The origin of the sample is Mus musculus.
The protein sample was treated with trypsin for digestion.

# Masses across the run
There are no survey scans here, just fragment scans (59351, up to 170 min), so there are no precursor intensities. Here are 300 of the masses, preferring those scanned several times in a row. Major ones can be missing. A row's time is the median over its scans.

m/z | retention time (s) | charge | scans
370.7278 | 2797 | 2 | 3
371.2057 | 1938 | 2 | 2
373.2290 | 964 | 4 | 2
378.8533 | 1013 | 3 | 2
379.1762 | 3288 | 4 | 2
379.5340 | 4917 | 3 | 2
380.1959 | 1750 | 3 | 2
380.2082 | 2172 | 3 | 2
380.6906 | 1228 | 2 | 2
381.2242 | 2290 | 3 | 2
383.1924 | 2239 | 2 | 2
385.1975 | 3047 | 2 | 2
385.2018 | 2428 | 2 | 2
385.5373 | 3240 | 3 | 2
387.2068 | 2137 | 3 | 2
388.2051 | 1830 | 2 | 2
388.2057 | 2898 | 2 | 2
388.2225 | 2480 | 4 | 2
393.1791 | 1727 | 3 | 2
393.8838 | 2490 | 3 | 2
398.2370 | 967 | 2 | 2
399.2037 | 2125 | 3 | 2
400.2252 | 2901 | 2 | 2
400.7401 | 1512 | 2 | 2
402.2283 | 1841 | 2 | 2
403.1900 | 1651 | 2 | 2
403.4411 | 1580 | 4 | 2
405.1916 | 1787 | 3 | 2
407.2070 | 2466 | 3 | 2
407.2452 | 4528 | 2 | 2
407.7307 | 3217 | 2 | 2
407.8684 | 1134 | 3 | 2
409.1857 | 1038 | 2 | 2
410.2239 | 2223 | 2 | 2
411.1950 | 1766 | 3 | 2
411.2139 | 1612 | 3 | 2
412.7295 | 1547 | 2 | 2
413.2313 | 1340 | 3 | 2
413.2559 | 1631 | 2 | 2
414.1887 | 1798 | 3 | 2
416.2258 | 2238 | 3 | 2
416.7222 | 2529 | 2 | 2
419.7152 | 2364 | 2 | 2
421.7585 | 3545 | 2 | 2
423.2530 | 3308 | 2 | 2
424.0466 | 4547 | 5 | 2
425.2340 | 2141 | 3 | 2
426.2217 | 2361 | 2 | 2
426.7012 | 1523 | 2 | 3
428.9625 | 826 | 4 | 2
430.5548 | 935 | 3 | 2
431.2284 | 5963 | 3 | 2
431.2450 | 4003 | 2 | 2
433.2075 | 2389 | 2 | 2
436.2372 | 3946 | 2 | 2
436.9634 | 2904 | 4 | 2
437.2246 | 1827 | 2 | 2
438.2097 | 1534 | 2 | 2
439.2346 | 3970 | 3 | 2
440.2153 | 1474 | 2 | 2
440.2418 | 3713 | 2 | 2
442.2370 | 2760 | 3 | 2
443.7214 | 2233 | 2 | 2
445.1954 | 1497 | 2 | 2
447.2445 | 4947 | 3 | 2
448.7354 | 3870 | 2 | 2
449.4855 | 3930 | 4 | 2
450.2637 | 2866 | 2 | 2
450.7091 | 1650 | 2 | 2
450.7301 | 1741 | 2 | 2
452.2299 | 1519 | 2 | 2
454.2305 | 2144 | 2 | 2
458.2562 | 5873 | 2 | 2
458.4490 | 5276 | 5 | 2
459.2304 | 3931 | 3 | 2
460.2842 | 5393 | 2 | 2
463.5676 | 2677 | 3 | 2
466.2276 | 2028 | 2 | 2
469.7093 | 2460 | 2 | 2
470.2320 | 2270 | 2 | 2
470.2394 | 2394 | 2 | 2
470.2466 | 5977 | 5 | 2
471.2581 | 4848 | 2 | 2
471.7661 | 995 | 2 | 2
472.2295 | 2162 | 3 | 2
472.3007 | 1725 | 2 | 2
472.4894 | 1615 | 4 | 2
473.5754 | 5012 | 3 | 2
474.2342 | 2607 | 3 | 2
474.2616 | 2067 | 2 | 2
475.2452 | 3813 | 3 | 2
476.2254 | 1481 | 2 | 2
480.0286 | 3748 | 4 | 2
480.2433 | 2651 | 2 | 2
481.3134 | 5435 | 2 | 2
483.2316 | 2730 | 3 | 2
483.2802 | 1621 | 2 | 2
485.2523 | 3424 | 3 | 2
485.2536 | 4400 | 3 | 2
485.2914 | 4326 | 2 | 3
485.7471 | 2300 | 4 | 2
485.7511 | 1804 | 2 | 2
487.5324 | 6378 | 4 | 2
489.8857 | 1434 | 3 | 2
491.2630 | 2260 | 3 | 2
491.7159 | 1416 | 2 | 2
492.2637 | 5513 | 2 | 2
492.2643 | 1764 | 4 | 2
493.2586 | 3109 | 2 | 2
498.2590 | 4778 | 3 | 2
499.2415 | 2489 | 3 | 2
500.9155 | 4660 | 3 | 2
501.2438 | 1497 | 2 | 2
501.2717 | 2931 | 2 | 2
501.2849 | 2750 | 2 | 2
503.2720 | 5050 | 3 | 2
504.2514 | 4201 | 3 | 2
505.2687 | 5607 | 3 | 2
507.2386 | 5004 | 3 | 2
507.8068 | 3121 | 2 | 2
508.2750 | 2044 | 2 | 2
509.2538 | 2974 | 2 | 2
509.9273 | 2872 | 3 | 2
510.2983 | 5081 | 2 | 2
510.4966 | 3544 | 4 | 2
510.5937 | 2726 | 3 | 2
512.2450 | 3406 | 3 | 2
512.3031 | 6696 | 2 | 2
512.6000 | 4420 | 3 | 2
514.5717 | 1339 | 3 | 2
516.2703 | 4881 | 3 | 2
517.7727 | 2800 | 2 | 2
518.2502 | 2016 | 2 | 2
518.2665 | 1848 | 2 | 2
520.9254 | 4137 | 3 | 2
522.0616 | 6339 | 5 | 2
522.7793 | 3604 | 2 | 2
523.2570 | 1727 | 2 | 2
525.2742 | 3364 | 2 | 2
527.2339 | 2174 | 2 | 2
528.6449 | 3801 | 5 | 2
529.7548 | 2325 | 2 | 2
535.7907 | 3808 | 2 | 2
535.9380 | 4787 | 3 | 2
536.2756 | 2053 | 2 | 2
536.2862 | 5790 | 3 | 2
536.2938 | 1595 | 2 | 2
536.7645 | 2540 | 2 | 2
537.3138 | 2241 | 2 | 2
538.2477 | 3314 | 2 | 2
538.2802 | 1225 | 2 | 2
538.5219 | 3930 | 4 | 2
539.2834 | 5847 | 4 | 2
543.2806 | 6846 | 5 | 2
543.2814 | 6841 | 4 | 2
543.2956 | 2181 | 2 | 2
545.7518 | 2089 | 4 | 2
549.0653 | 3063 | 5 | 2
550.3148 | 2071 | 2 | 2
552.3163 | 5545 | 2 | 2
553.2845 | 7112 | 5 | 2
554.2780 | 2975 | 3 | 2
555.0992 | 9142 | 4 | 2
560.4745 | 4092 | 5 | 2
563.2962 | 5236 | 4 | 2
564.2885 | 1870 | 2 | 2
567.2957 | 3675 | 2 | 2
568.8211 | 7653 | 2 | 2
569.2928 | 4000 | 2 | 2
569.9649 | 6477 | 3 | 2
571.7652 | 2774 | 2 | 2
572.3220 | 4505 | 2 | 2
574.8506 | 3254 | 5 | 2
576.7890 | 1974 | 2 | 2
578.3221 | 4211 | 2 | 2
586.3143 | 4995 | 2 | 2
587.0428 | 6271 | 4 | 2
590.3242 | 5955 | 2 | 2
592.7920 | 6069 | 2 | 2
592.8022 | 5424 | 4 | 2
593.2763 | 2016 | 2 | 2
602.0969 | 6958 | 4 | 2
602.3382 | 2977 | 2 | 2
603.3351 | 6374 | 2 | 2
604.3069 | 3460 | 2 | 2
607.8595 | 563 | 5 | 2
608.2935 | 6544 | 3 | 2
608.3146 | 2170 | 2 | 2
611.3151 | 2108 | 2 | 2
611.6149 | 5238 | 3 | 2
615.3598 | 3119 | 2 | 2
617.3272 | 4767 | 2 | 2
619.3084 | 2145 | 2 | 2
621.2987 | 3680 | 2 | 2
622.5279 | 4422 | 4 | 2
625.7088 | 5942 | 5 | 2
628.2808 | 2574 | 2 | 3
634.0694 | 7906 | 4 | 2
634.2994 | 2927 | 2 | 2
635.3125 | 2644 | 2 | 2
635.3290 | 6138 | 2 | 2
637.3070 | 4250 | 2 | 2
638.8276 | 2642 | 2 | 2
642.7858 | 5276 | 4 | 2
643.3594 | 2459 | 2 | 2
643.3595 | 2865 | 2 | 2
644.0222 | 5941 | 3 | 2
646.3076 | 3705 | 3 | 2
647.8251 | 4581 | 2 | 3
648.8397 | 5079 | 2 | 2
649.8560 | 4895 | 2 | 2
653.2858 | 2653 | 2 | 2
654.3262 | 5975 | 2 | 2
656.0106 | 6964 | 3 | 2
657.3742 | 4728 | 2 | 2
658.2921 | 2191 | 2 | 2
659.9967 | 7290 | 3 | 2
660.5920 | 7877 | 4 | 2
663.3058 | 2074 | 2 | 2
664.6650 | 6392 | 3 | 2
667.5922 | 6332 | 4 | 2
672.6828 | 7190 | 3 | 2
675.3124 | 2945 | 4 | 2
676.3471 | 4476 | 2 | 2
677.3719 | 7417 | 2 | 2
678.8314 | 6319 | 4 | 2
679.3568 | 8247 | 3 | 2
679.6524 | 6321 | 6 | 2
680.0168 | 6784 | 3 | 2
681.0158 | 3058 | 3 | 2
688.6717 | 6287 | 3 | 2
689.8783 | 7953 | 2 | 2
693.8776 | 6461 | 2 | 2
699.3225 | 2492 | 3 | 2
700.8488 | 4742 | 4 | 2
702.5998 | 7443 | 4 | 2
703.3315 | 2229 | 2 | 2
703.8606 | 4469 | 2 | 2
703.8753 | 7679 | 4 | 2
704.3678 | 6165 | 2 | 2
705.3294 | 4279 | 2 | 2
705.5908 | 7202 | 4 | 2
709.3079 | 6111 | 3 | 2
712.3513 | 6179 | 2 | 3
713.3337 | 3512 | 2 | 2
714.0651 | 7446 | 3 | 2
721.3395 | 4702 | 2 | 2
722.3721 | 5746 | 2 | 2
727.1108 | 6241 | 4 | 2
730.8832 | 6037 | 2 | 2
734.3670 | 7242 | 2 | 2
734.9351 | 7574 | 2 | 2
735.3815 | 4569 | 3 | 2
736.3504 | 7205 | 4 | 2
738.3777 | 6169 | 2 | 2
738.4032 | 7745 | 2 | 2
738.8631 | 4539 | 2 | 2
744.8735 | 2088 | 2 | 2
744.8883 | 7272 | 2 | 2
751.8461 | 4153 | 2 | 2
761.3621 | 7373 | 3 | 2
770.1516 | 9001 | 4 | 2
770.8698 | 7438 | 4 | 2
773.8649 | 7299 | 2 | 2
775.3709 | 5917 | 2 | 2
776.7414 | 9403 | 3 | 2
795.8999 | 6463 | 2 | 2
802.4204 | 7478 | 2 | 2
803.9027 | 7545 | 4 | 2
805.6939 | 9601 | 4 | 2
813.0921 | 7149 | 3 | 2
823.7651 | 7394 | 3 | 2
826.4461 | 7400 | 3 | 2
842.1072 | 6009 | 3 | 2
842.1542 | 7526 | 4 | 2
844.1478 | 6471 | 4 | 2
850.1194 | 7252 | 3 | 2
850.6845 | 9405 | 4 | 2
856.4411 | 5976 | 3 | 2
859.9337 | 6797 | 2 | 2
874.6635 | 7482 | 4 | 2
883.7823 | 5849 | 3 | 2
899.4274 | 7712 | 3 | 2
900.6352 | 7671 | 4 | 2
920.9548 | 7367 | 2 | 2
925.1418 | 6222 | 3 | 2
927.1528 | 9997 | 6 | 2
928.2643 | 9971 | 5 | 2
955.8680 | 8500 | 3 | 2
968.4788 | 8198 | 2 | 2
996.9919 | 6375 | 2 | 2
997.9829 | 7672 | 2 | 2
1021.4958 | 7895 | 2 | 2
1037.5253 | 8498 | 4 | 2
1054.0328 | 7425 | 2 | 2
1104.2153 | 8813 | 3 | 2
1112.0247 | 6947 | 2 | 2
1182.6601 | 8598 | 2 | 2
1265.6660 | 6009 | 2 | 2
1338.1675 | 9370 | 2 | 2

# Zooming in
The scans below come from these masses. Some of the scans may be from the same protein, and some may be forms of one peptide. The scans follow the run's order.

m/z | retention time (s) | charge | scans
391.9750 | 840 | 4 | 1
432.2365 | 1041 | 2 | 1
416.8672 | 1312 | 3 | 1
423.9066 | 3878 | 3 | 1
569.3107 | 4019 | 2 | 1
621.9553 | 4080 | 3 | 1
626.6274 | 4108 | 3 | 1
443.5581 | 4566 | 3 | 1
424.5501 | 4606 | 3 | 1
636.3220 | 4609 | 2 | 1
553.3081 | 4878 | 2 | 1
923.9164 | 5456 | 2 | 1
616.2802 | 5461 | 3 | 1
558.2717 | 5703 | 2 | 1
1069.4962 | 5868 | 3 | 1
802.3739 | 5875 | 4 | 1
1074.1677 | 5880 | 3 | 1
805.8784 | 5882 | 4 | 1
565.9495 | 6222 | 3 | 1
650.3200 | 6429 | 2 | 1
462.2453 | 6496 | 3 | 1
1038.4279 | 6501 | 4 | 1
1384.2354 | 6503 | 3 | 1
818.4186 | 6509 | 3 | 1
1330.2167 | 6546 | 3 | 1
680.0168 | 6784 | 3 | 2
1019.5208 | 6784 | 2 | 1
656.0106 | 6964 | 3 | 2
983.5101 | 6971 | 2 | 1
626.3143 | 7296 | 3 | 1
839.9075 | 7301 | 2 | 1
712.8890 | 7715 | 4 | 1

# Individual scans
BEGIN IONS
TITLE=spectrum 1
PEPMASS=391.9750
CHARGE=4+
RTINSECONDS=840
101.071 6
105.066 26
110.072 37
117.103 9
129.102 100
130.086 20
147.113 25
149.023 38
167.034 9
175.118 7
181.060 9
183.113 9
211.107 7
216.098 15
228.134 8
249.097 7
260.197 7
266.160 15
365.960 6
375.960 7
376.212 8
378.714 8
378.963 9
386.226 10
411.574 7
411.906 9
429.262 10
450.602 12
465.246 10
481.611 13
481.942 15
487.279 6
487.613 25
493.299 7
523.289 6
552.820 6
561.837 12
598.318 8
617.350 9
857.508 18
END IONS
Top candidate: SQVQHKPKEDKLK
Posterior probability: 99%
Protein: 1-phosphatidylinositol 4,5-bisphosphate phosphodiesterase delta-1 (Plcd1, Q8R3B1)
Explained peaks: y1-18 (129.102) | imm H (110.072) | y1 (147.113) | y1-17 (130.086) | y7 (857.508) | b2 (216.098) | y9(2+) (561.837) | y11(3+) (450.602) | y7(2+) (429.262) | y10-17(2+) (617.350) | internal PKEDK (598.318) | y2 (260.197) | imm Q (101.071)

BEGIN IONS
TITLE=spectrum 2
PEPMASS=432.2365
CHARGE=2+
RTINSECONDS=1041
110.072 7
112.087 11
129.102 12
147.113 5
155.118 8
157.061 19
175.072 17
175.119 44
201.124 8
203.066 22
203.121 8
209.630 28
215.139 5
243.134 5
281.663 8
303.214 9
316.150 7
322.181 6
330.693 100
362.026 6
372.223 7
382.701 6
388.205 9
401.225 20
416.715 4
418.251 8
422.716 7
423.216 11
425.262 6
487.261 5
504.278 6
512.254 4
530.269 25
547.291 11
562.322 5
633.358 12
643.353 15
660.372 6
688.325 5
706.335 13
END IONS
Top candidate: VMAHHLR
Posterior probability: 99%
Protein: 1-phosphatidylinositol 4,5-bisphosphate phosphodiesterase delta-1 (Plcd1, Q8R3B1)
Explained peaks: y1 (175.119) | y5 (633.358) | imm R-17 (112.087) | a2 (203.121) | y4(2+) (281.663) | imm H (110.072) | y3 (425.262) | y6(2+) (382.701) | y4 (562.322)

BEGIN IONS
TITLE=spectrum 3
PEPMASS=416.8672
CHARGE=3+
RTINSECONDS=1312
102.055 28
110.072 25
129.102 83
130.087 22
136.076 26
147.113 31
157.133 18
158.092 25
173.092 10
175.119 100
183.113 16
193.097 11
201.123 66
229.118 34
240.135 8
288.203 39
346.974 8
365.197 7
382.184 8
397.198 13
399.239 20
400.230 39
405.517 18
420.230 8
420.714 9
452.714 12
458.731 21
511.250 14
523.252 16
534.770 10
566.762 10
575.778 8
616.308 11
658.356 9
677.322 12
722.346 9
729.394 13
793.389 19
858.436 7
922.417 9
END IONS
Top candidate: NAEEKEQC[Carbamidomethyl]LK
Posterior probability: 65%
Protein: Mucin-13 (Muc13, P19467), if the peptide is right
Explained peaks: y1-18 (129.102) | y1 (147.113) | imm E (102.055) | a2 (158.092) | y1-17 (130.087) | y7-18(2+) (458.731) | y8-18(2+) (523.252) | y5 (677.322) | y3 (420.230)

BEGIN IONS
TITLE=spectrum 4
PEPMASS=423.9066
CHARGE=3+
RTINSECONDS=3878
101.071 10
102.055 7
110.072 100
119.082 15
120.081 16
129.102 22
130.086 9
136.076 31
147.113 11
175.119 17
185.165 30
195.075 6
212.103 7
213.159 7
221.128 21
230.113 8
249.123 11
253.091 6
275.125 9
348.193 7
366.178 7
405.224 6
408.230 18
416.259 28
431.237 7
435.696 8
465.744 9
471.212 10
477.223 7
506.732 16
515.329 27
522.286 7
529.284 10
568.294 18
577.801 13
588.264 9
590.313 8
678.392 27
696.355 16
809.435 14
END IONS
Top candidate: LVTFLQHQQR
Posterior probability: 99%
Protein: 1-phosphatidylinositol 4,5-bisphosphate phosphodiesterase delta-1 (Plcd1, Q8R3B1)
Explained peaks: imm H (110.072) | a2 (185.165) | y4 (568.294) | y1 (175.119) | imm F (120.081) | y5 (696.355) | y6 (809.435) | y8(2+) (529.284) | imm Q (101.071) | b2 (213.159) | y3 (431.237) | internal VTF (348.193) | y6(2+) (405.224)

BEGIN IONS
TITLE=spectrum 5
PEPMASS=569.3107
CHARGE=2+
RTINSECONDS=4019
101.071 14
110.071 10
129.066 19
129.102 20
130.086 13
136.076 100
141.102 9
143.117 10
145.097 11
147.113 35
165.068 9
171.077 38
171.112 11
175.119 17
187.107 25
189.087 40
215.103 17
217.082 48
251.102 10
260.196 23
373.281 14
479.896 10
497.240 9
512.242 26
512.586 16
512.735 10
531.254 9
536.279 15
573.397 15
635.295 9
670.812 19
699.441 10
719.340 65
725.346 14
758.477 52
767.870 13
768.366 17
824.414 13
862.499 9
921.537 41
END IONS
Top candidate: TDYGQTVIIK
Posterior probability: 99%
Protein: Mucin-13 (Muc13, P19467)
Explained peaks: imm Y (136.076) | y7 (758.477) | b2 (217.082) | y8 (921.537) | a2 (189.087) | y1 (147.113) | y2 (260.196) | y1-18 (129.102) | y5 (573.397) | y3 (373.281) | imm Q (101.071) | y1-17 (130.086)

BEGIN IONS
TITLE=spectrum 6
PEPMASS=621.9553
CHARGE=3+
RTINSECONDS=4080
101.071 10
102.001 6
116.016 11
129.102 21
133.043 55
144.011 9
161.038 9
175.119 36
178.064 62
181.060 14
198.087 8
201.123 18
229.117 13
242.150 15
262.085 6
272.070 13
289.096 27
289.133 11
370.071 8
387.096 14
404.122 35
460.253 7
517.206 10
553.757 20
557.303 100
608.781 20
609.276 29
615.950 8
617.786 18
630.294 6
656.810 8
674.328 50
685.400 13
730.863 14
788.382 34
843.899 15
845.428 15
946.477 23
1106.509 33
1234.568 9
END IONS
Top candidate: C[Carbamidomethyl]QDILQC[Carbamidomethyl]TC[Carbamidomethyl]KPGLDR
Posterior probability: 99%
Protein: Mucin-13 (Muc13, P19467)
Explained peaks: y5 (557.303) | a1 (133.043) | y11(2+) (674.328) | y1 (175.119) | b3 (404.122) | y13(2+) (788.382) | y9 (1106.509) | y10-17(2+) (609.276) | b2 (289.096) | y8 (946.477) | y10-18(2+) (608.781) | y9(2+) (553.757) | y10(2+) (617.786) | internal DI-28 (201.123) | y7 (845.428) | y14-17(2+) (843.899) | internal LQ (242.150) | y12(2+) (730.863) | b3-17 (387.096) | internal DI (229.117) | y6 (685.400) | b2-17 (272.070) | internal C[Carbamidomethyl]K (289.133) | imm Q (101.071) | b4 (517.206) | y10 (1234.568) | p-18(3+) (615.950) | y4 (460.253) | b5 (630.294) | internal C[Carbamidomethyl]T (262.085)

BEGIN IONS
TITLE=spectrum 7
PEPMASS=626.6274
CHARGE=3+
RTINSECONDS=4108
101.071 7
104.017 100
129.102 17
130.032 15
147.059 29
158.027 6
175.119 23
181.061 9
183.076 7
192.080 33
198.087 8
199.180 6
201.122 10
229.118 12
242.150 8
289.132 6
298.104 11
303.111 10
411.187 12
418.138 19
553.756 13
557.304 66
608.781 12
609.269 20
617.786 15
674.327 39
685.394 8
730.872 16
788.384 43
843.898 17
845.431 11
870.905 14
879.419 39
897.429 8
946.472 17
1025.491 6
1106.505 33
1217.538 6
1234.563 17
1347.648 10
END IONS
Relative to scan 6, this peptide measures about 14.02 Da heavier. Shared peaks include that scan's y8, y9, y9(2+), y10, y10(2+), y11(2+), y12(2+) and y13(2+). Shifted by that mass: scan 6's b2 to 303.111, b3 to 418.138.
Top candidate: C[Propionamide]QDILQC[Carbamidomethyl]TC[Carbamidomethyl]KPGLDR
Posterior probability: 75%
Protein: Mucin-13 (Muc13, P19467), if the peptide is right
Explained peaks: y5 (557.304) | y13(2+) (788.384) | y11(2+) (674.327) | y9 (1106.505) | a1 (147.059) | y1 (175.119) | y10-17(2+) (609.269) | b3 (418.138) | y8 (946.472) | y14-17(2+) (843.898) | y10 (1234.563) | y12(2+) (730.872) | y10(2+) (617.786) | y9(2+) (553.756) | internal DI (229.118) | y10-18(2+) (608.781) | y7 (845.431) | internal DI-28 (201.122) | b2 (303.111) | y11 (1347.648) | y6 (685.394) | internal LQ (242.150) | imm Q (101.071) | internal C[Carbamidomethyl]K (289.132) | y10-17 (1217.538)

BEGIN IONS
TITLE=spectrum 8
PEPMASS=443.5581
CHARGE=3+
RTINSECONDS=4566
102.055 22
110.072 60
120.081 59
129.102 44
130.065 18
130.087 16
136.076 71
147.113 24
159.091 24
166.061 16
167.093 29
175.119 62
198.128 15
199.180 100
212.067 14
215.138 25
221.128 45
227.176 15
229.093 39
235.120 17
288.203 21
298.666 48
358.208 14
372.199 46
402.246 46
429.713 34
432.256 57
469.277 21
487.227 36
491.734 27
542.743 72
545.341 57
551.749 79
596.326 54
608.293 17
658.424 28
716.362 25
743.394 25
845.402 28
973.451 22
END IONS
Top candidate: LIEDDFH[Carbamidomethyl]NLR
Posterior probability: 90%
Protein: Mucin-13 (Muc13, P19467)
Explained peaks: a2 (199.180) | y8(2+) (551.749) | y8-18(2+) (542.743) | y1 (175.119) | imm H (110.072) | imm F (120.081) | y4 (596.326) | y4(2+) (298.666) | y5(2+) (372.199) | y3 (402.246) | y7(2+) (487.227) | y6(2+) (429.713) | y5 (743.394) | imm E (102.055) | y7 (973.451) | y2 (288.203) | y9(2+) (608.293) | b2 (227.176)

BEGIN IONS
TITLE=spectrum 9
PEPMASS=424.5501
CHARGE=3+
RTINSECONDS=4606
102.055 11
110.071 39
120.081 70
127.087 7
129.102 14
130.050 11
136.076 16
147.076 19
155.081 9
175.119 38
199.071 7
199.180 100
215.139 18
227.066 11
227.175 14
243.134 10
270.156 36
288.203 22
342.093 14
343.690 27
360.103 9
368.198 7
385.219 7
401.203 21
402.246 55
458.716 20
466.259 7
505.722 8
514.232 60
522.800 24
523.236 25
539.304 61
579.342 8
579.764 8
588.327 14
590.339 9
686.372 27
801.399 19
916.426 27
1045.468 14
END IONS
Against scan 8, the neutral mass is about 57.02 Da lighter. Recurring here: that scan's b2, y1, y2 and y3. Moved by the same mass, divided by the ion's charge: that scan's y4 to 539.304, y4(2+) to 270.156, y5 to 686.372, y5(2+) to 343.690, y6(2+) to 401.203.
Top candidate: LIEDDFHNLR
Posterior probability: 99%
Protein: Mucin-13 (Muc13, P19467)
Explained peaks: a2 (199.180) | imm F (120.081) | y4 (539.304) | y8-18(2+) (514.232) | y3 (402.246) | imm H (110.071) | y1 (175.119) | y4(2+) (270.156) | y5(2+) (343.690) | y5 (686.372) | y7 (916.426) | y8(2+) (523.236) | y2 (288.203) | y6(2+) (401.203) | y7(2+) (458.716) | y6 (801.399) | internal IE-28 (215.139) | y8 (1045.468) | b2 (227.175) | internal EDD-18 (342.093) | imm E (102.055) | internal IE (243.134) | internal EDD (360.103) | y3-17 (385.219)

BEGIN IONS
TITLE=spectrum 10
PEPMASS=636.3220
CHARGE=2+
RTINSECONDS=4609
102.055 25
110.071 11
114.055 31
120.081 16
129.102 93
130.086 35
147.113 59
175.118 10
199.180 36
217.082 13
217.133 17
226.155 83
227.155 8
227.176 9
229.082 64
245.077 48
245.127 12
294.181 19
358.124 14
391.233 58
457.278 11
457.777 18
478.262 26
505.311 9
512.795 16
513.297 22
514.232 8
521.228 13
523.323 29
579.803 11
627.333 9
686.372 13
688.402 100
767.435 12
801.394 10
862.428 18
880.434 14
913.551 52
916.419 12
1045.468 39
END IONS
Same neutral mass as scan 9, in a different charge state and at about the same time. The peaks in common include scan 9's b2, y1, y5, y6, y7 and y8.
Top candidate: LIEDDFHNLR
Posterior probability: 90%
Protein: Mucin-13 (Muc13, P19467)
Explained peaks: y8 (1045.468) | a2 (199.180) | imm E (102.055) | imm F (120.081) | y5 (686.372) | y7 (916.419) | imm H (110.071) | y6 (801.394) | y1 (175.118) | b2 (227.176) | y8-18(2+) (514.232)

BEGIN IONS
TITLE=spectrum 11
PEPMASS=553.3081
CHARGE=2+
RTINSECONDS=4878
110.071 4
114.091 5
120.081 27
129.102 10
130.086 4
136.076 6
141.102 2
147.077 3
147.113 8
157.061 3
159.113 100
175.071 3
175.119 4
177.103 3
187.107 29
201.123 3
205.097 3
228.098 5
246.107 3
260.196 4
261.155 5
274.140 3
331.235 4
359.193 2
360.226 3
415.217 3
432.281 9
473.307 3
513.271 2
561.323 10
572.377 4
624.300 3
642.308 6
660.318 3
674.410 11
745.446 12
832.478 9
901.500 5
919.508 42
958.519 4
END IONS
Top candidate: SVSSAIETAIK
Posterior probability: 99%
Protein: Mucin-13 (Muc13, P19467)
Explained peaks: a2 (159.113) | y9 (919.508) | b2 (187.107) | y7 (745.446) | y6 (674.410) | y5 (561.323) | y1-18 (129.102) | y8 (832.478) | y4 (432.281) | y1 (147.113) | y9-18 (901.500) | internal SSA-18 (228.098) | y1-17 (130.086) | y3 (331.235) | y2 (260.196) | b3 (274.140) | internal SS (175.071) | internal SSA (246.107) | internal AIET (415.217) | internal SS-28 (147.077) | internal SS-18 (157.061) | internal SSAI (359.193)

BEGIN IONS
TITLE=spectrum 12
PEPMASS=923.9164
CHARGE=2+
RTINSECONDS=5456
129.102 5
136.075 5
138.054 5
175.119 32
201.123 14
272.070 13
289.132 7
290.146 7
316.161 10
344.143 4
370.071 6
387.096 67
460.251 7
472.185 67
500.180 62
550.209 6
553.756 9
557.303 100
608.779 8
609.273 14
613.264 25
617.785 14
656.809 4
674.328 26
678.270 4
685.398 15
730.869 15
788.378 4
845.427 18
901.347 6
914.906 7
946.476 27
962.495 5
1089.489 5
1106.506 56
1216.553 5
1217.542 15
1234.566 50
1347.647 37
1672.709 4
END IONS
Relative to scan 6, this peptide measures about 17.03 Da lighter. Recurring here: scan 6's y8, y9, y9(2+), y10, y10(2+), y11(2+), y12(2+) and y13(2+). Shifted by that mass: that scan's b2 to 272.070, b3 to 387.096, b4 to 500.180, b5 to 613.264.
Top candidate: C[Carbamidomethyl]Q[Ammonia-loss]DILQC[Carbamidomethyl]TC[Carbamidomethyl]KPGLDR
Posterior probability: 90%
Protein: Mucin-13 (Muc13, P19467)
Explained peaks: y5 (557.303) | b3 (387.096) | a4 (472.185) | b4 (500.180) | y9 (1106.506) | y10 (1234.566) | y11 (1347.647) | y1 (175.119) | y8 (946.476) | y11(2+) (674.328) | b5 (613.264) | y7 (845.427) | y12(2+) (730.869) | y10-17 (1217.542) | y6 (685.398) | y10(2+) (617.785) | y10-17(2+) (609.273) | b2 (272.070) | y9(2+) (553.756) | y10-18(2+) (608.779) | y2 (290.146) | p-18(2+) (914.906) | y4 (460.251) | internal C[Carbamidomethyl]K (289.132) | b3-17 (370.071) | internal C[Carbamidomethyl]TC[Carbamidomethyl]K (550.209) | b7 (901.347) | y10-18 (1216.553) | y9-17 (1089.489) | y13(2+) (788.378) | b14 (1672.709)

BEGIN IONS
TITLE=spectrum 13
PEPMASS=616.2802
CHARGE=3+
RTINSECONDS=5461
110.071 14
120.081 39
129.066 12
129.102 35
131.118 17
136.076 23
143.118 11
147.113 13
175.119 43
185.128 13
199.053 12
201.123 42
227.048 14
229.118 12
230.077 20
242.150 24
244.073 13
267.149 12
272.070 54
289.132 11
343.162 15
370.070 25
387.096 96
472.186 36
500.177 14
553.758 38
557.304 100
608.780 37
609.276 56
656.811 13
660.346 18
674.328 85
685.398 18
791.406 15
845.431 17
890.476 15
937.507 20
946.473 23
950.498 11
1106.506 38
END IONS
Same neutral mass as scan 12, at another charge and at about the same time. Shared peaks include scan 12's y1, y5, y6, y7, y8, y9, y9(2+) and y11(2+).
Top candidate: C[Carbamidomethyl]Q[Ammonia-loss]DILQC[Carbamidomethyl]TC[Carbamidomethyl]KPGLDR
Posterior probability: 75%
Protein: Mucin-13 (Muc13, P19467), if the peptide is right
Explained peaks: y5 (557.304) | b3 (387.096) | y11(2+) (674.328) | y10-17(2+) (609.276) | b2 (272.070) | y1 (175.119) | internal DI-28 (201.123) | y9(2+) (553.758) | y9 (1106.506) | y10-18(2+) (608.780) | a4 (472.186) | b3-17 (370.070) | internal LQ (242.150) | y8 (946.473) | y6 (685.398) | y7 (845.431) | b4 (500.177) | a2 (244.073) | internal DI (229.118) | internal C[Carbamidomethyl]K (289.132)

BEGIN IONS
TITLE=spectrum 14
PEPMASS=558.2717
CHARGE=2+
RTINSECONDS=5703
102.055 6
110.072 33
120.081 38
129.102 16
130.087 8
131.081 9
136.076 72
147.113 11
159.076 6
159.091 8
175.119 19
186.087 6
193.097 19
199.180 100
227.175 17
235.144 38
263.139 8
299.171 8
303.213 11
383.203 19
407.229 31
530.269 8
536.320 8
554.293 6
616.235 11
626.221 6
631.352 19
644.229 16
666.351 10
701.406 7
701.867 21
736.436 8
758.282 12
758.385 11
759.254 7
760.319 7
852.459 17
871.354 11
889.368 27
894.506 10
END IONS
Relative to scan 9, this peptide measures about 156.10 Da lighter. Recurring here: scan 9's b2. Moved by the same mass: scan 9's y4 to 383.203 (y3 here), y5 to 530.269 (y4 here), y7 to 760.319 (y6 here), y8 to 889.368 (y7 here).
Top candidate: LIEDDFHNL
Posterior probability: 98%
Protein: Mucin-13 (Muc13, P19467)
Explained peaks: a2 (199.180) | imm F (120.081) | imm H (110.072) | y7 (889.368) | y3 (383.203) | b2 (227.175) | y7-18 (871.354) | y4 (530.269) | y6 (760.319) | imm E (102.055)

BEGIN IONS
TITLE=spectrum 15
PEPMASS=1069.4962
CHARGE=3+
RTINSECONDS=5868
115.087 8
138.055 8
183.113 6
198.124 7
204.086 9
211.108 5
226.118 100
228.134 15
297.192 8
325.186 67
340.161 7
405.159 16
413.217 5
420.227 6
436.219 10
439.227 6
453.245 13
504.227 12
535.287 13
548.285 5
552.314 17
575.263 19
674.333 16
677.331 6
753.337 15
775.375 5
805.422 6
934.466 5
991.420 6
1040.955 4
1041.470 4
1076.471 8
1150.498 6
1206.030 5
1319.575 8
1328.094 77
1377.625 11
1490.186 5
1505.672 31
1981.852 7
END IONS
Top candidate: LNPQVPFC[Carbamidomethyl]VAVTC[Carbamidomethyl]SQPC[Carbamidomethyl]NAEEKEQC[Carbamidomethyl]LK
Posterior probability: 99%
Protein: Mucin-13 (Muc13, P19467)
Explained peaks: internal PQ (226.118) | y22(2+) (1328.094) | b3 (325.186) | y12 (1505.672) | internal PFC[Carbamidomethyl]VA (575.263) | b5 (552.314) | internal PFC[Carbamidomethyl]VAV (674.333) | internal PFC[Carbamidomethyl] (405.159) | b2 (228.134) | y12(2+) (753.337) | b4 (453.245) | b5-17 (535.287) | internal VPFC[Carbamidomethyl] (504.227) | y23(2+) (1377.625) | b4-17 (436.219) | a3 (297.192) | y22-17(2+) (1319.575) | y18(2+) (1076.471) | y16 (1981.852) | internal PQ-28 (198.124) | internal NPQ (340.161) | y16(2+) (991.420) | y5 (677.331) | y6 (805.422) | y3 (420.227) | internal NPQV (439.227) | y25(2+) (1490.186) | y7 (934.466) | b2-17 (211.108) | y4 (548.285) | y20(2+) (1206.030) | y17(2+) (1040.955)

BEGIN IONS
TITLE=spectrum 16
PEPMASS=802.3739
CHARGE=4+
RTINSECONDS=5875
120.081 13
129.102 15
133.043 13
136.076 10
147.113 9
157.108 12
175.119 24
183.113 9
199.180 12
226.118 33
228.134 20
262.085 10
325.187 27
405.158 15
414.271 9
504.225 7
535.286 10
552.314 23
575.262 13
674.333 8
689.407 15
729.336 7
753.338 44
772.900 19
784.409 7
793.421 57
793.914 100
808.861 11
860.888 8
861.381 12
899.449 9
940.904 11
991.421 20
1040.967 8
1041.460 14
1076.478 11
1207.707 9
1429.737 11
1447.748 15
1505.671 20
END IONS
The same neutral mass as scan 15, in a different charge state and at about the same time. Shared peaks include that scan's b2, b3, b5, y12, y12(2+), y16(2+), y17(2+) and y18(2+).
Top candidate: LNPQVPFC[Carbamidomethyl]VAVTC[Carbamidomethyl]SQPC[Carbamidomethyl]NAEEKEQC[Carbamidomethyl]LK
Posterior probability: 90%
Protein: Mucin-13 (Muc13, P19467)
Explained peaks: y12(2+) (753.338) | b3 (325.187) | b5 (552.314) | y16(2+) (991.421) | b2 (228.134) | y12 (1505.671) | y1-18 (129.102) | internal PFC[Carbamidomethyl] (405.158) | y17(2+) iso1 (1041.460) | internal PFC[Carbamidomethyl]VA (575.262) | imm C(cam) (133.043) | imm F (120.081) | y13-17(2+) (808.861) | y15(2+) (940.904) | y18(2+) (1076.478) | b5-17 (535.286) | y1 (147.113) | internal PFC[Carbamidomethyl]VAV (674.333) | y17(2+) (1040.967) | y14(2+) (860.888) | internal PQVPFC[Carbamidomethyl] (729.336) | internal VPFC[Carbamidomethyl] (504.225)

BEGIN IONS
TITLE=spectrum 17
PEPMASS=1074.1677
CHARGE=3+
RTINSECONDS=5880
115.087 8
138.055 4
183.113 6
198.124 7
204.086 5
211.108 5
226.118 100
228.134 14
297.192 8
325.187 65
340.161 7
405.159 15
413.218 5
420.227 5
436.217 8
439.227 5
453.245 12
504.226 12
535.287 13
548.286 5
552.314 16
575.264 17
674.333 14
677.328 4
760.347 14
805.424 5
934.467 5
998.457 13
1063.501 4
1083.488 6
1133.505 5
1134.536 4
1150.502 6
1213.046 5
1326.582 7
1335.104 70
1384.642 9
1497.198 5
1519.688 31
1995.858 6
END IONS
Compared with scan 15, this peptide measures about 14.01 Da heavier. The peaks in common include that scan's b3, b4, b5, y3, y4, y5, y6 and y7. Shifted by that mass, divided by the ion's charge: that scan's y12 to 1519.688, y12(2+) to 760.347, y16 to 1995.858, y18(2+) to 1083.488, y20(2+) to 1213.046.
Top candidate: LNPQVPFC[Carbamidomethyl]VAVTC[Carbamidomethyl]SQPC[Propionamide]NAEEKEQC[Carbamidomethyl]LK
Posterior probability: 70%
Protein: Mucin-13 (Muc13, P19467), if the peptide is right
Explained peaks: internal PQ (226.118) | y22(2+) (1335.104) | b3 (325.187) | y12 (1519.688) | internal PFC[Carbamidomethyl]VA (575.264) | b5 (552.314) | internal PFC[Carbamidomethyl] (405.159) | b2 (228.134) | y12(2+) (760.347) | internal PFC[Carbamidomethyl]VAV (674.333) | y25(3+) (998.457) | b5-17 (535.287) | internal VPFC[Carbamidomethyl] (504.226) | b4 (453.245) | y23(2+) (1384.642) | b4-17 (436.217) | a3 (297.192) | y22-17(2+) (1326.582) | internal PQ-28 (198.124) | internal NPQ (340.161) | y18(2+) (1083.488) | y16 (1995.858) | y7 (934.467) | y6 (805.424) | internal NPQV (439.227) | y4 (548.286) | b2-17 (211.108) | y25(2+) (1497.198) | y3 (420.227) | y20(2+) (1213.046) | y5 (677.328) | y8 (1063.501) | y9 (1134.536)

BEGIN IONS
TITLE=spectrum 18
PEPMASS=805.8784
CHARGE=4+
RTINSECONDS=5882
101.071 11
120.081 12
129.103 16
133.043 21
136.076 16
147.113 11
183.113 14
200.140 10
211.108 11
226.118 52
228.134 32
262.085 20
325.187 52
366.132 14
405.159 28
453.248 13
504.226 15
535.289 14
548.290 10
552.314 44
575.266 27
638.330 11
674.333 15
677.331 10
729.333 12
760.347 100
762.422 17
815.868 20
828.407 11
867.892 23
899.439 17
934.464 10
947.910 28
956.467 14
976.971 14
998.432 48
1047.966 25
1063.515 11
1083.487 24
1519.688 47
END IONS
Relative to scan 15, this peptide measures about 14.02 Da heavier. Recurring here: that scan's b2, b3, b4, b5, y4, y5 and y7. Shifted by that mass, divided by the ion's charge: scan 15's y12 to 1519.688, y12(2+) to 760.347, y16(2+) to 998.432, y17(2+) to 1047.966, y18(2+) to 1083.487.
Top candidate: LNPQVPFC[Carbamidomethyl]VAVTC[Carbamidomethyl]SQPC[Propionamide]NAEEKEQC[Carbamidomethyl]LK
Posterior probability: 70%
Protein: Mucin-13 (Muc13, P19467), if the peptide is right
Explained peaks: y12(2+) (760.347) | internal PQ (226.118) | b3 (325.187) | y16(2+) (998.432) | y12 (1519.688) | b5 (552.314) | b2 (228.134) | internal PFC[Carbamidomethyl] (405.159) | y15(2+) (947.910) | internal PFC[Carbamidomethyl]VA (575.266) | y17(2+) (1047.966) | y18(2+) (1083.487) | y14(2+) (867.892) | imm C(cam) (133.043) | y13-17(2+) (815.868) | internal TC[Carbamidomethyl] (262.085) | y1-18 (129.103) | internal VPFC[Carbamidomethyl] (504.226) | internal PFC[Carbamidomethyl]VAV (674.333) | b5-17 (535.289) | b8 (956.467) | b4 (453.248) | imm F (120.081) | y8 (1063.515) | y1 (147.113) | b2-17 (211.108) | imm Q (101.071) | a2 (200.140) | y5 (677.331) | y4 (548.290) | y7 (934.464)

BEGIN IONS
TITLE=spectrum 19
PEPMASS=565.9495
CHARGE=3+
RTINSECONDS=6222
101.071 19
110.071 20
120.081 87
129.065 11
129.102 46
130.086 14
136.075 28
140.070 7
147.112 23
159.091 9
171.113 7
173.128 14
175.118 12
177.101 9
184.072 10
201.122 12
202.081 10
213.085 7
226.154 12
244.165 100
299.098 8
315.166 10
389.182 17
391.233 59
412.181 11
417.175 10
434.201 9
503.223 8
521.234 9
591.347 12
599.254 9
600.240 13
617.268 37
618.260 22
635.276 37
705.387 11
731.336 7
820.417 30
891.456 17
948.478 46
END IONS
Top candidate: QTGFSNLGADNSIFPK
Posterior probability: 99%
Protein: Mucin-13 (Muc13, P19467)
Explained peaks: y2 (244.165) | imm F (120.081) | y3 (391.233) | y1-18 (129.102) | y9 (948.478) | b6 (635.276) | b6-18 (617.268) | y7 (820.417) | y1 (147.112) | a1 (101.071) | y8 (891.456) | internal SI-28 (173.128) | y1-17 (130.086) | y5 (591.347) | y2-18 (226.154) | internal SI (201.122) | y6 (705.387) | internal GA (129.065) | internal SN (202.081) | internal SNL (315.166) | internal SN-18 (184.072) | b4-17 (417.175) | b4 (434.201) | b5 (521.234) | b5-18 (503.223) | b7-17 (731.336) | b2-17 (213.085) | internal LG (171.113)

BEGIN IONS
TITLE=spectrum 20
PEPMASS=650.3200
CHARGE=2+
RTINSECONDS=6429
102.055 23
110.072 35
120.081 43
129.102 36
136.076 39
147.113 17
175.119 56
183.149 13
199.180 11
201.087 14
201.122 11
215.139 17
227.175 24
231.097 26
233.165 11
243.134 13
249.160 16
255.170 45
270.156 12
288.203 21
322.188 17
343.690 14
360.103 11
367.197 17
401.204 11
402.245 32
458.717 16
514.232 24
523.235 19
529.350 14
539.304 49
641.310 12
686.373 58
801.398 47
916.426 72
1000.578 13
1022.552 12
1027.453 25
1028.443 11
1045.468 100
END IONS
Compared with scan 10, this peptide measures about 28.00 Da heavier. The peaks in common include that scan's y1, y5, y6, y7 and y8. Shifted by that mass: that scan's b2 to 255.170.
Top candidate: [Formyl]-LIEDDFHNLR
Posterior probability: 75%
Protein: Mucin-13 (Muc13, P19467), if the peptide is right
Explained peaks: y8 (1045.468) | y7 (916.426) | y5 (686.373) | y1 (175.119) | y4 (539.304) | y6 (801.398) | b2 (255.170) | imm F (120.081) | imm H (110.072) | y3 (402.245) | y8-18 (1027.453) | a2 (227.175) | y8-18(2+) (514.232) | imm E (102.055) | y2 (288.203) | y8(2+) (523.235) | internal IE-28 (215.139) | y7(2+) (458.717) | y5(2+) (343.690) | internal IE (243.134) | p-18(2+) (641.310) | internal EDD (360.103) | y8-17 (1028.443) | y6(2+) (401.204)

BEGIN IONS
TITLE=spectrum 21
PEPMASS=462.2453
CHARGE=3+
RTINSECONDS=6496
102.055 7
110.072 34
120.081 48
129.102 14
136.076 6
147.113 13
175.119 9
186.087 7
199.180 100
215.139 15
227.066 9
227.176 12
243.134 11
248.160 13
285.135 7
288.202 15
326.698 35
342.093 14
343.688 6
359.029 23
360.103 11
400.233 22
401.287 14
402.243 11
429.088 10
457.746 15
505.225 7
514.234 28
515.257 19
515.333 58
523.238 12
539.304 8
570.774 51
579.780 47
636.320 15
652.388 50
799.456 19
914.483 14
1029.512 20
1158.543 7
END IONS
Against scan 8, this peptide measures about 56.06 Da heavier. Recurring here: scan 8's b2. Shifted by that mass, divided by the ion's charge: scan 8's y4 to 652.388 (y5 here), y4(2+) to 326.698 (y5(2+) here), y5 to 799.456 (y6 here), y5(2+) to 400.233 (y6(2+) here), y6(2+) to 457.746 (y7(2+) here).
Top candidate: LIEDDFHNLRL
Posterior probability: 99%
Protein: Mucin-13 (Muc13, P19467)
Explained peaks: a2 (199.180) | y4 (515.333) | y9-18(2+) (570.774) | y5 (652.388) | imm F (120.081) | y9(2+) (579.780) | y5(2+) (326.698) | imm H (110.072) | y6(2+) (400.233) | y8 (1029.512) | y8(2+) (515.257) | y6 (799.456) | y10(2+) (636.320) | internal IE-28 (215.139) | y2 (288.202) | y7(2+) (457.746) | internal EDD-18 (342.093) | y3 (401.287) | y7 (914.483) | b2 (227.176) | internal EDD (360.103) | internal IE (243.134) | imm E (102.055) | y9 (1158.543) | internal FH (285.135)

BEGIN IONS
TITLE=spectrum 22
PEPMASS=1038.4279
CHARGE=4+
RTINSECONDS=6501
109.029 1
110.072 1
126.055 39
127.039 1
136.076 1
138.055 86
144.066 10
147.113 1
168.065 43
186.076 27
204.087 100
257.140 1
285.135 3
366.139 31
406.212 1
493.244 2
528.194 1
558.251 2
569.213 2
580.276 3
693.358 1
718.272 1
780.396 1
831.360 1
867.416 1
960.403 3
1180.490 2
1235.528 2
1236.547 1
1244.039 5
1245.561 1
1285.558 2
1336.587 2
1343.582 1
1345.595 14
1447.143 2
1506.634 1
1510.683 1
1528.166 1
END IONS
Top candidate: HFC[Carbamidomethyl]LC[Carbamidomethyl]LEGYYYN[Glycan:HexNAc5Hex4]SSLSSC[Carbamidomethyl]VK
Posterior probability: 90%
Protein: Mucin-13 (Muc13, P19467)
Explained peaks: ox HexNAc (204.087) | ox HexNAc fragment (138.055) | ox HexNAc-2H2O (168.065) | ox HexHexNAc (366.139) | ox HexNAc-H2O (186.076) | Y1(2+) (1345.595) | ox HexNAc fragment (144.066) | Y0(2+) (1244.039) | b2 (285.135) | y5 (580.276) | b7 (960.403) | Y2(2+) (1447.143) | b9 (1180.490) | y4 (493.244) | b4 (558.251) | b5 (718.272) | y8 (867.416) | b6 (831.360) | imm Y (136.076) | Y3(2+) (1528.166) | imm H (110.072) | y3 (406.212) | y6 (693.358) | y7 (780.396) | ox Hex2HexNAc (528.194) | y1 (147.113) | a2 (257.140) | b11 (1506.634)

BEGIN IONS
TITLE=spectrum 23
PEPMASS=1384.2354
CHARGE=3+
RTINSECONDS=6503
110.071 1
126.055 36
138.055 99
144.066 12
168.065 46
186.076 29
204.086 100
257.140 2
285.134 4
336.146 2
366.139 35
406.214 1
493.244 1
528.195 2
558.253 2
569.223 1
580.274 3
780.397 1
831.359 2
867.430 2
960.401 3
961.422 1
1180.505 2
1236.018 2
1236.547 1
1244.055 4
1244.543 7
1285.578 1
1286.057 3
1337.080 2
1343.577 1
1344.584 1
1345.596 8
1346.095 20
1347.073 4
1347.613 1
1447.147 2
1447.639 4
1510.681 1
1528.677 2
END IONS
Top candidate: HFC[Carbamidomethyl]LC[Carbamidomethyl]LEGYYYN[Glycan:HexNAc5Hex4]SSLSSC[Carbamidomethyl]VK
Posterior probability: 90%
Protein: Mucin-13 (Muc13, P19467)
Explained peaks: ox HexNAc (204.086) | ox HexNAc fragment (138.055) | ox HexNAc-2H2O (168.065) | ox HexHexNAc (366.139) | ox HexNAc-H2O (186.076) | Y1(2+) iso1 (1346.095) | ox HexNAc fragment (144.066) | Y1(2+) (1345.596) | Y2(2+) iso1 (1447.639) | Y0(2+) (1244.055) | b2 (285.134) | y5 (580.274) | b7 (960.401) | b6 (831.359) | a2 (257.140) | b9 (1180.505) | Y2(2+) (1447.147) | ox Hex2HexNAc (528.195) | b4 (558.253) | y8 (867.430) | b10 iso1 (1344.584) | y4 (493.244) | b10 (1343.577) | y13-17 (1510.681) | imm H (110.071) | y7 (780.397) | y3 (406.214)

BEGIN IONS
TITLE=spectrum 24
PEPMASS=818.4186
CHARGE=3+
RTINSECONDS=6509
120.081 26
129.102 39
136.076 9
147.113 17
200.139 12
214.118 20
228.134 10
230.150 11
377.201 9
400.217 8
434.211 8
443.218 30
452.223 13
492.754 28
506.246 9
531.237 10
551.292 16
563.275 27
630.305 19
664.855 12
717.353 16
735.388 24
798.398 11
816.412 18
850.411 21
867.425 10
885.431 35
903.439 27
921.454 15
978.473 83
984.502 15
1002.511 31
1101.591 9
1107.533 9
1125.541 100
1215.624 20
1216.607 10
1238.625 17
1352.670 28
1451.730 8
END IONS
Top candidate: DATKDVSVSVVNIFGADTKETEK
Posterior probability: 99%
Protein: Mucin-13 (Muc13, P19467)
Explained peaks: y10 (1125.541) | y9 (978.473) | y1-18 (129.102) | b9-18 (885.431) | b10 (1002.511) | b9-18(2+) (443.218) | y12 (1352.670) | b10-18(2+) (492.754) | y10(2+) (563.275) | b9 (903.439) | imm F (120.081) | y6 (735.388) | y7 (850.411) | internal VN (214.118) | b12 (1215.624) | b6 (630.305) | b8 (816.412) | y11 (1238.625) | y1 (147.113) | b11(2+) (551.292) | y8 (921.454) | b10-18 (984.502) | b9(2+) (452.223) | internal NI-28 (200.139) | b13(2+) (664.855) | internal TK (230.150) | b8-18 (798.398) | b5 (531.237) | internal NI (228.134) | b11 (1101.591) | y3 (377.201) | y4 (506.246) | y10-18 (1107.533) | internal SVVN (400.217) | y13 (1451.730)

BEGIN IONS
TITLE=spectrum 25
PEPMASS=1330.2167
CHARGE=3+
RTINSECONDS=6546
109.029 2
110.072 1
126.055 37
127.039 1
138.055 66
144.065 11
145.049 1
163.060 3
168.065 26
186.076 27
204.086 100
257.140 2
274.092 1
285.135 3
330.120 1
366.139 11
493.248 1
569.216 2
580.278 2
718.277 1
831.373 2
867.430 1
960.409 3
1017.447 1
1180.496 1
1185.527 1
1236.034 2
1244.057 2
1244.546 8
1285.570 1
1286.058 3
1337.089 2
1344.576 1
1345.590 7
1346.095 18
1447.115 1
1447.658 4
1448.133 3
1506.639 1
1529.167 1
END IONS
Top candidate: HFC[Carbamidomethyl]LC[Carbamidomethyl]LEGYYYN[Glycan:HexNAc5Hex3]SSLSSC[Carbamidomethyl]VK
Posterior probability: 90%
Protein: Mucin-13 (Muc13, P19467)
Explained peaks: ox HexNAc (204.086) | ox HexNAc fragment (138.055) | ox HexNAc-H2O (186.076) | ox HexNAc-2H2O (168.065) | Y1(2+) iso1 (1346.095) | ox HexNAc fragment (144.065) | ox HexHexNAc (366.139) | Y1(2+) (1345.590) | b2 (285.135) | b7 (960.409) | Y0(2+) (1244.057) | y5 (580.278) | b6 (831.373) | a2 (257.140) | b9 (1180.496) | y8 (867.430) | y4 (493.248) | b5 (718.277) | b8 (1017.447) | imm H (110.072) | Y2(2+) (1447.115) | b11 (1506.639)

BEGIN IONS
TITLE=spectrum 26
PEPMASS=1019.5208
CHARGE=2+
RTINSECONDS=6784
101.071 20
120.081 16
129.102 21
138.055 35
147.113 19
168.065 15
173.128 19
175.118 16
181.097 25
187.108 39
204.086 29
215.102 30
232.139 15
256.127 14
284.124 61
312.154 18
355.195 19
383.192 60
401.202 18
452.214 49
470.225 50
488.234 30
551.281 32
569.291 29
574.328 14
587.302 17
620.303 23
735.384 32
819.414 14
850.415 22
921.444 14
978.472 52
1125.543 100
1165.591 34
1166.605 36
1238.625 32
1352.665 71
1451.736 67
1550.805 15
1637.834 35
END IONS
Compared with scan 24, the neutral mass is about 415.21 Da lighter. Recurring here: scan 24's y6, y7, y8, y9, y10, y11, y12 and y13. Moved by the same mass: that scan's b6 to 215.102 (b2 here), b8 to 401.202 (b4 here), b9 to 488.234 (b5 here), b10 to 587.302 (b6 here).
Top candidate: DVSVSVVNIFGADTKETEK
Posterior probability: 99%
Protein: Mucin-13 (Muc13, P19467)
Explained peaks: y10 (1125.543) | y12 (1352.665) | y13 (1451.736) | b3-18 (284.124) | b4-18 (383.192) | y9 (978.472) | b5-18 (470.225) | a2 (187.108) | y15 (1637.834) | y6 (735.384) | y11 (1238.625) | b5 (488.234) | b2 (215.102) | b6-18 (569.291) | y7 (850.415) | y1-18 (129.102) | y1 (147.113) | b4 (401.202) | b6 (587.302) | imm F (120.081) | y14 (1550.805) | y15(2+) (819.414) | y8 (921.444)

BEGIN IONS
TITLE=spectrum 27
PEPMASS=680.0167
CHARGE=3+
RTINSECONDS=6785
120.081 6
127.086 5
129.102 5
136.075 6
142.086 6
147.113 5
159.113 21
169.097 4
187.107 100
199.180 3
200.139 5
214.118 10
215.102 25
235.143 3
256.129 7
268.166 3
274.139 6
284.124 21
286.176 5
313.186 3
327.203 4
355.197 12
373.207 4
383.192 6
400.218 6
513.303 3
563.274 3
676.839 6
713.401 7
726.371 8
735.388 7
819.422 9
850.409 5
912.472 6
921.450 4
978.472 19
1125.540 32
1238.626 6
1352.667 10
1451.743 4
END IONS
The same neutral mass as scan 26, at another charge and at about the same time. The peaks in common include scan 26's y7, y8, y9, y10, y11, y12, y13 and y15(2+).
Top candidate: DVSVSVVNIFGADTKETEK
Posterior probability: 99%
Protein: Mucin-13 (Muc13, P19467)
Explained peaks: a2 (187.107) | y10 (1125.540) | b2 (215.102) | b3-18 (284.124) | y9 (978.472) | internal VN (214.118) | y12 (1352.667) | y15(2+) (819.422) | y13(2+) (726.371) | y6 (735.388) | imm F (120.081) | y11 (1238.626) | internal SVVN (400.218) | y17(2+) (912.472) | b4-18 (383.192) | a3 (274.139) | y12(2+) (676.839) | y7 (850.409) | y1-18 (129.102) | internal VSV (286.176) | y1 (147.113) | internal VNI (327.203) | internal VSVS (373.207) | y13 (1451.743) | y8 (921.450) | internal VSV-18 (268.166) | internal VVN (313.186) | y10(2+) (563.274)

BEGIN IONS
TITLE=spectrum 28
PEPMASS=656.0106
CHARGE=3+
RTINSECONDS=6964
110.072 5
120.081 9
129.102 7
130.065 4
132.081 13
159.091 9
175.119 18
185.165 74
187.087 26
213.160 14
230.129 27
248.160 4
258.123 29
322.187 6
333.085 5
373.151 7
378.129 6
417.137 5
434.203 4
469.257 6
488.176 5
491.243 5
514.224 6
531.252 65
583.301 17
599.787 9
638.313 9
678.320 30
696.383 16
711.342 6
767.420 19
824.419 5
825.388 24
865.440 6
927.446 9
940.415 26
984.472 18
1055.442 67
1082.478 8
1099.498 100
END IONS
Compared with scan 24, this peptide measures about 487.22 Da lighter. Shifted by that mass: that scan's y6 to 248.160 (y2 here), y9 to 491.243 (y5 here), y10 to 638.313 (y6 here), y12 to 865.440 (y8 here).
Top candidate: DATKDVSVSVVNIFGADTK
Posterior probability: 60%
Protein: Mucin-13 (Muc13, P19467), if the peptide is right
Explained peaks: imm F (120.081) | y6 (638.313) | y1-18 (129.102) | y8 (865.440) | b5-17 (514.224) | y5 (491.243) | y2 (248.160)
Likely co-fragmented peptide: AWDDFFPGSDR, 2+, precursor 656.78. Ions: y1 (175.119) | b2 (258.123) | b3 (373.151) | b4 (488.176) | y5 (531.252) | y6 (678.320) | y7 (825.388) | y8 (940.415) | y9 (1055.442)

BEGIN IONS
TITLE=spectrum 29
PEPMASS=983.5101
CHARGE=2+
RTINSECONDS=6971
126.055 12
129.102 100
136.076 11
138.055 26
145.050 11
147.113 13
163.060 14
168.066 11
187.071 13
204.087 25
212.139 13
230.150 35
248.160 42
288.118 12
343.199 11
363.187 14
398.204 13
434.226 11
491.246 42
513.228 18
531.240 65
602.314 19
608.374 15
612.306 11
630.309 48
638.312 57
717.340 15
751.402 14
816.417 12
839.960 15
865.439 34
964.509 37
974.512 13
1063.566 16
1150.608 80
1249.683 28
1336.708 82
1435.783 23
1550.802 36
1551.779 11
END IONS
Compared with scan 24, this peptide measures about 487.23 Da lighter. Recurring here: that scan's b5, b6 and y1. Shifted by that mass: that scan's y6 to 248.160 (y2 here), y7 to 363.187 (y3 here), y8 to 434.226 (y4 here), y9 to 491.246 (y5 here), y10 to 638.312 (y6 here).
Top candidate: DATKDVSVSVVNIFGADTK
Posterior probability: 99%
Protein: Mucin-13 (Muc13, P19467)
Explained peaks: y1-18 (129.102) | y13 (1336.708) | y11 (1150.608) | b5 (531.240) | y6 (638.312) | b6 (630.309) | y5 (491.246) | y2 (248.160) | y9 (964.509) | y15 (1550.802) | y2-18 (230.150) | y8 (865.439) | y12 (1249.683) | y14 (1435.783) | a6 (602.314) | b5-18 (513.228) | y16(2+) (839.960) | b7 (717.340) | y7 (751.402) | y3 (363.187) | y1 (147.113) | b4-18 (398.204) | b2 (187.071) | p-18(2+) (974.512) | b3 (288.118) | internal KDV (343.199) | y4 (434.226)

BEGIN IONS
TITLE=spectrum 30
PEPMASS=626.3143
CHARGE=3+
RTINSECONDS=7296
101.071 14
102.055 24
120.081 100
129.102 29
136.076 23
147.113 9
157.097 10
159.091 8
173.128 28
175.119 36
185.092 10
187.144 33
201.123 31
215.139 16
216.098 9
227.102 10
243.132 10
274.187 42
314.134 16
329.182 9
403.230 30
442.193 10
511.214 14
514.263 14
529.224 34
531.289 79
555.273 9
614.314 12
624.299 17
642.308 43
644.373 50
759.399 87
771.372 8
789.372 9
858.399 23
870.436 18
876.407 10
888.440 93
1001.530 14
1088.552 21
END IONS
Top candidate: SPESQLFSIEDIQEVR
Posterior probability: 99%
Protein: 1-phosphatidylinositol 4,5-bisphosphate phosphodiesterase delta-1 (Plcd1, Q8R3B1)
Explained peaks: imm F (120.081) | y7 (888.440) | y6 (759.399) | y4 (531.289) | y5 (644.373) | b6 (642.308) | y2 (274.187) | y1 (175.119) | b5 (529.224) | internal SI (201.123) | y3 (403.230) | internal SI-28 (173.128) | imm E (102.055) | b8-18 (858.399) | y9 (1088.552) | y7-18 (870.436) | b6-18 (624.299) | internal IE-28 (215.139) | b3 (314.134) | y8 (1001.530) | b5-18 (511.214) | imm Q (101.071) | y4-17 (514.263) | a6 (614.314) | internal PESQ (442.193) | a2 (157.097) | internal IE (243.132) | b2 (185.092) | internal PE (227.102) | b8 (876.407) | internal SQ (216.098) | internal PESQL (555.273) | b7 (789.372) | internal SQL (329.182) | b7-18 (771.372)

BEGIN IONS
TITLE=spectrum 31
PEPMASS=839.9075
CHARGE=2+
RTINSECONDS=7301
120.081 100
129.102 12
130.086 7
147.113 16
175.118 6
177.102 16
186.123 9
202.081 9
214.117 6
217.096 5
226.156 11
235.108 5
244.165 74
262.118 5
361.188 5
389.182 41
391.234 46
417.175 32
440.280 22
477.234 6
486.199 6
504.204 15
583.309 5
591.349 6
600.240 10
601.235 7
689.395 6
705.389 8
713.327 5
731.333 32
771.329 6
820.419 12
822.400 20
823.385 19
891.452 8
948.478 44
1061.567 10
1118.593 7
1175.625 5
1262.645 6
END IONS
Against scan 19, the neutral mass is about 17.03 Da lighter. The peaks in common include that scan's y1, y2, y3, y5, y6, y7, y8 and y9. Moved by the same mass: that scan's b4 to 417.175, b5 to 504.204.
Top candidate: [Gln->pyro-Glu]-QTGFSNLGADNSIFPK
Posterior probability: 99%
Protein: Mucin-13 (Muc13, P19467)
Explained peaks: imm F (120.081) | y2 (244.165) | y3 (391.234) | y9 (948.478) | a4 (389.182) | b7 (731.333) | b4 (417.175) | y1 (147.113) | b5 (504.204) | y1-18 (129.102) | y7 (820.419) | y2-18 (226.156) | y10 (1061.567) | b6-18 (600.240) | internal SN (202.081) | y6 (705.389) | y8 (891.452) | b6-17 (601.235) | y1-17 (130.086) | b8-17 (771.329) | y12 (1262.645) | b5-18 (486.199) | y5 (591.349) | internal FS (235.108) | b7-18 (713.327) | internal FS-18 (217.096)

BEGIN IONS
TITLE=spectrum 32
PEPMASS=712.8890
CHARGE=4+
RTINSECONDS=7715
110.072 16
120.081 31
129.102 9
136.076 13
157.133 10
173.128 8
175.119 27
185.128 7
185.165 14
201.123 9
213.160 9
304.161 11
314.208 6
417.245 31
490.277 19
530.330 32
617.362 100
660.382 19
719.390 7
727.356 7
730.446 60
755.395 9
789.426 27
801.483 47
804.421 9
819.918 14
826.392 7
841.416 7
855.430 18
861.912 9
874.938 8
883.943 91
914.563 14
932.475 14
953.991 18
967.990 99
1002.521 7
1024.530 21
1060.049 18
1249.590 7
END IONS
Top candidate: LVTFLQHQQREEEAGPALALSLIER
Posterior probability: 99%
Protein: 1-phosphatidylinositol 4,5-bisphosphate phosphodiesterase delta-1 (Plcd1, Q8R3B1)
Explained peaks: y5 (617.362) | b17(2+) (967.990) | b15(2+) (883.943) | y6 (730.446) | y7 (801.483) | y4 (530.330) | imm F (120.081) | y3 (417.245) | y1 (175.119) | b18(2+) (1024.530) | b19(2+) (1060.049) | b14(2+) (855.430) | imm H (110.072) | a2 (185.165) | b13(2+) (819.918) | y8 (914.563) | b16(2+) (932.475) | y2 (304.161) | internal AL-28 (157.133) | internal VT (201.123) | b12(2+) (755.395) | b2 (213.160) | internal VT-28 (173.128) | b15-18(2+) (874.938) | internal AL (185.128) | b3 (314.208)

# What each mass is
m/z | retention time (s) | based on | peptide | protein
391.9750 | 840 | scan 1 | SQVQHKPKEDKLK | Plcd1
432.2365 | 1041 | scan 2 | VMAHHLR | Plcd1
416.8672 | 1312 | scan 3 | NAEEKEQC[Carbamidomethyl]LK (uncertain) | Muc13, if the peptide is right
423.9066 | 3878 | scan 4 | LVTFLQHQQR | Plcd1
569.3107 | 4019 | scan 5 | TDYGQTVIIK | Muc13
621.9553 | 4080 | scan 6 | C[Carbamidomethyl]QDILQC[Carbamidomethyl]TC[Carbamidomethyl]KPGLDR | Muc13
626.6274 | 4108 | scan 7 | C[Propionamide]QDILQC[Carbamidomethyl]TC[Carbamidomethyl]KPGLDR (uncertain) | Muc13, if the peptide is right
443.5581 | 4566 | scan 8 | LIEDDFH[Carbamidomethyl]NLR | Muc13
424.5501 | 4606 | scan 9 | LIEDDFHNLR | Muc13
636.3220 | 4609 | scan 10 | LIEDDFHNLR | Muc13
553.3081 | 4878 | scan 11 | SVSSAIETAIK | Muc13
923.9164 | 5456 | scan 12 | C[Carbamidomethyl]Q[Ammonia-loss]DILQC[Carbamidomethyl]TC[Carbamidomethyl]KPGLDR | Muc13
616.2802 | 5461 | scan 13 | C[Carbamidomethyl]Q[Ammonia-loss]DILQC[Carbamidomethyl]TC[Carbamidomethyl]KPGLDR (uncertain) | Muc13, if the peptide is right
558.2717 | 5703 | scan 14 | LIEDDFHNL | Muc13
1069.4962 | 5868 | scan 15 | LNPQVPFC[Carbamidomethyl]VAVTC[Carbamidomethyl]SQPC[Carbamidomethyl]NAEEKEQC[Carbamidomethyl]LK | Muc13
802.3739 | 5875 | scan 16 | LNPQVPFC[Carbamidomethyl]VAVTC[Carbamidomethyl]SQPC[Carbamidomethyl]NAEEKEQC[Carbamidomethyl]LK | Muc13
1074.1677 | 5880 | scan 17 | LNPQVPFC[Carbamidomethyl]VAVTC[Carbamidomethyl]SQPC[Propionamide]NAEEKEQC[Carbamidomethyl]LK (uncertain) | Muc13, if the peptide is right
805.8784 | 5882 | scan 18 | LNPQVPFC[Carbamidomethyl]VAVTC[Carbamidomethyl]SQPC[Propionamide]NAEEKEQC[Carbamidomethyl]LK (uncertain) | Muc13, if the peptide is right
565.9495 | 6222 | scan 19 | QTGFSNLGADNSIFPK | Muc13
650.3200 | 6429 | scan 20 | [Formyl]-LIEDDFHNLR (uncertain) | Muc13, if the peptide is right
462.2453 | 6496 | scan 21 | LIEDDFHNLRL | Muc13
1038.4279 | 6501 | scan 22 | HFC[Carbamidomethyl]LC[Carbamidomethyl]LEGYYYN[Glycan:HexNAc5Hex4]SSLSSC[Carbamidomethyl]VK | Muc13
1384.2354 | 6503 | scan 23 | HFC[Carbamidomethyl]LC[Carbamidomethyl]LEGYYYN[Glycan:HexNAc5Hex4]SSLSSC[Carbamidomethyl]VK | Muc13
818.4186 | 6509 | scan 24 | DATKDVSVSVVNIFGADTKETEK | Muc13
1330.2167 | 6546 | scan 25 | HFC[Carbamidomethyl]LC[Carbamidomethyl]LEGYYYN[Glycan:HexNAc5Hex3]SSLSSC[Carbamidomethyl]VK | Muc13
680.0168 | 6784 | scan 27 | DVSVSVVNIFGADTKETEK | Muc13
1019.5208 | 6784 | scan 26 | DVSVSVVNIFGADTKETEK | Muc13
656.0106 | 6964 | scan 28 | DATKDVSVSVVNIFGADTK (uncertain) | Muc13, if the peptide is right
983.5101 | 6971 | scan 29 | DATKDVSVSVVNIFGADTK | Muc13
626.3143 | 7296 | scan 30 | SPESQLFSIEDIQEVR | Plcd1
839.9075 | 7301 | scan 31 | [Gln->pyro-Glu]-QTGFSNLGADNSIFPK | Muc13
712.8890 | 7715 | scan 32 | LVTFLQHQQREEEAGPALALSLIER | Plcd1

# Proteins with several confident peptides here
- Scans 1, 2, 4, 30 and 32: 5 peptides of 1-phosphatidylinositol 4,5-bisphosphate phosphodiesterase delta-1 (Plcd1, Q8R3B1). These scans cover residues 61-76, 233-257, 400-406 and 475-487 of its 756 residues.
- Scans 5, 6, 8, 9, 10, 11, 12, 14, 15, 16, 19, 21, 22, 23, 24, 25, 26, 27, 29 and 31: 12 peptides of Mucin-13 (Muc13, P19467). These scans cover residues 255-274, 318-327, 342-375, 402-443, 522-532 and 534-549 of its 573 residues. Scans 3, 7, 13, 17, 18, 20 and 28 may belong here too.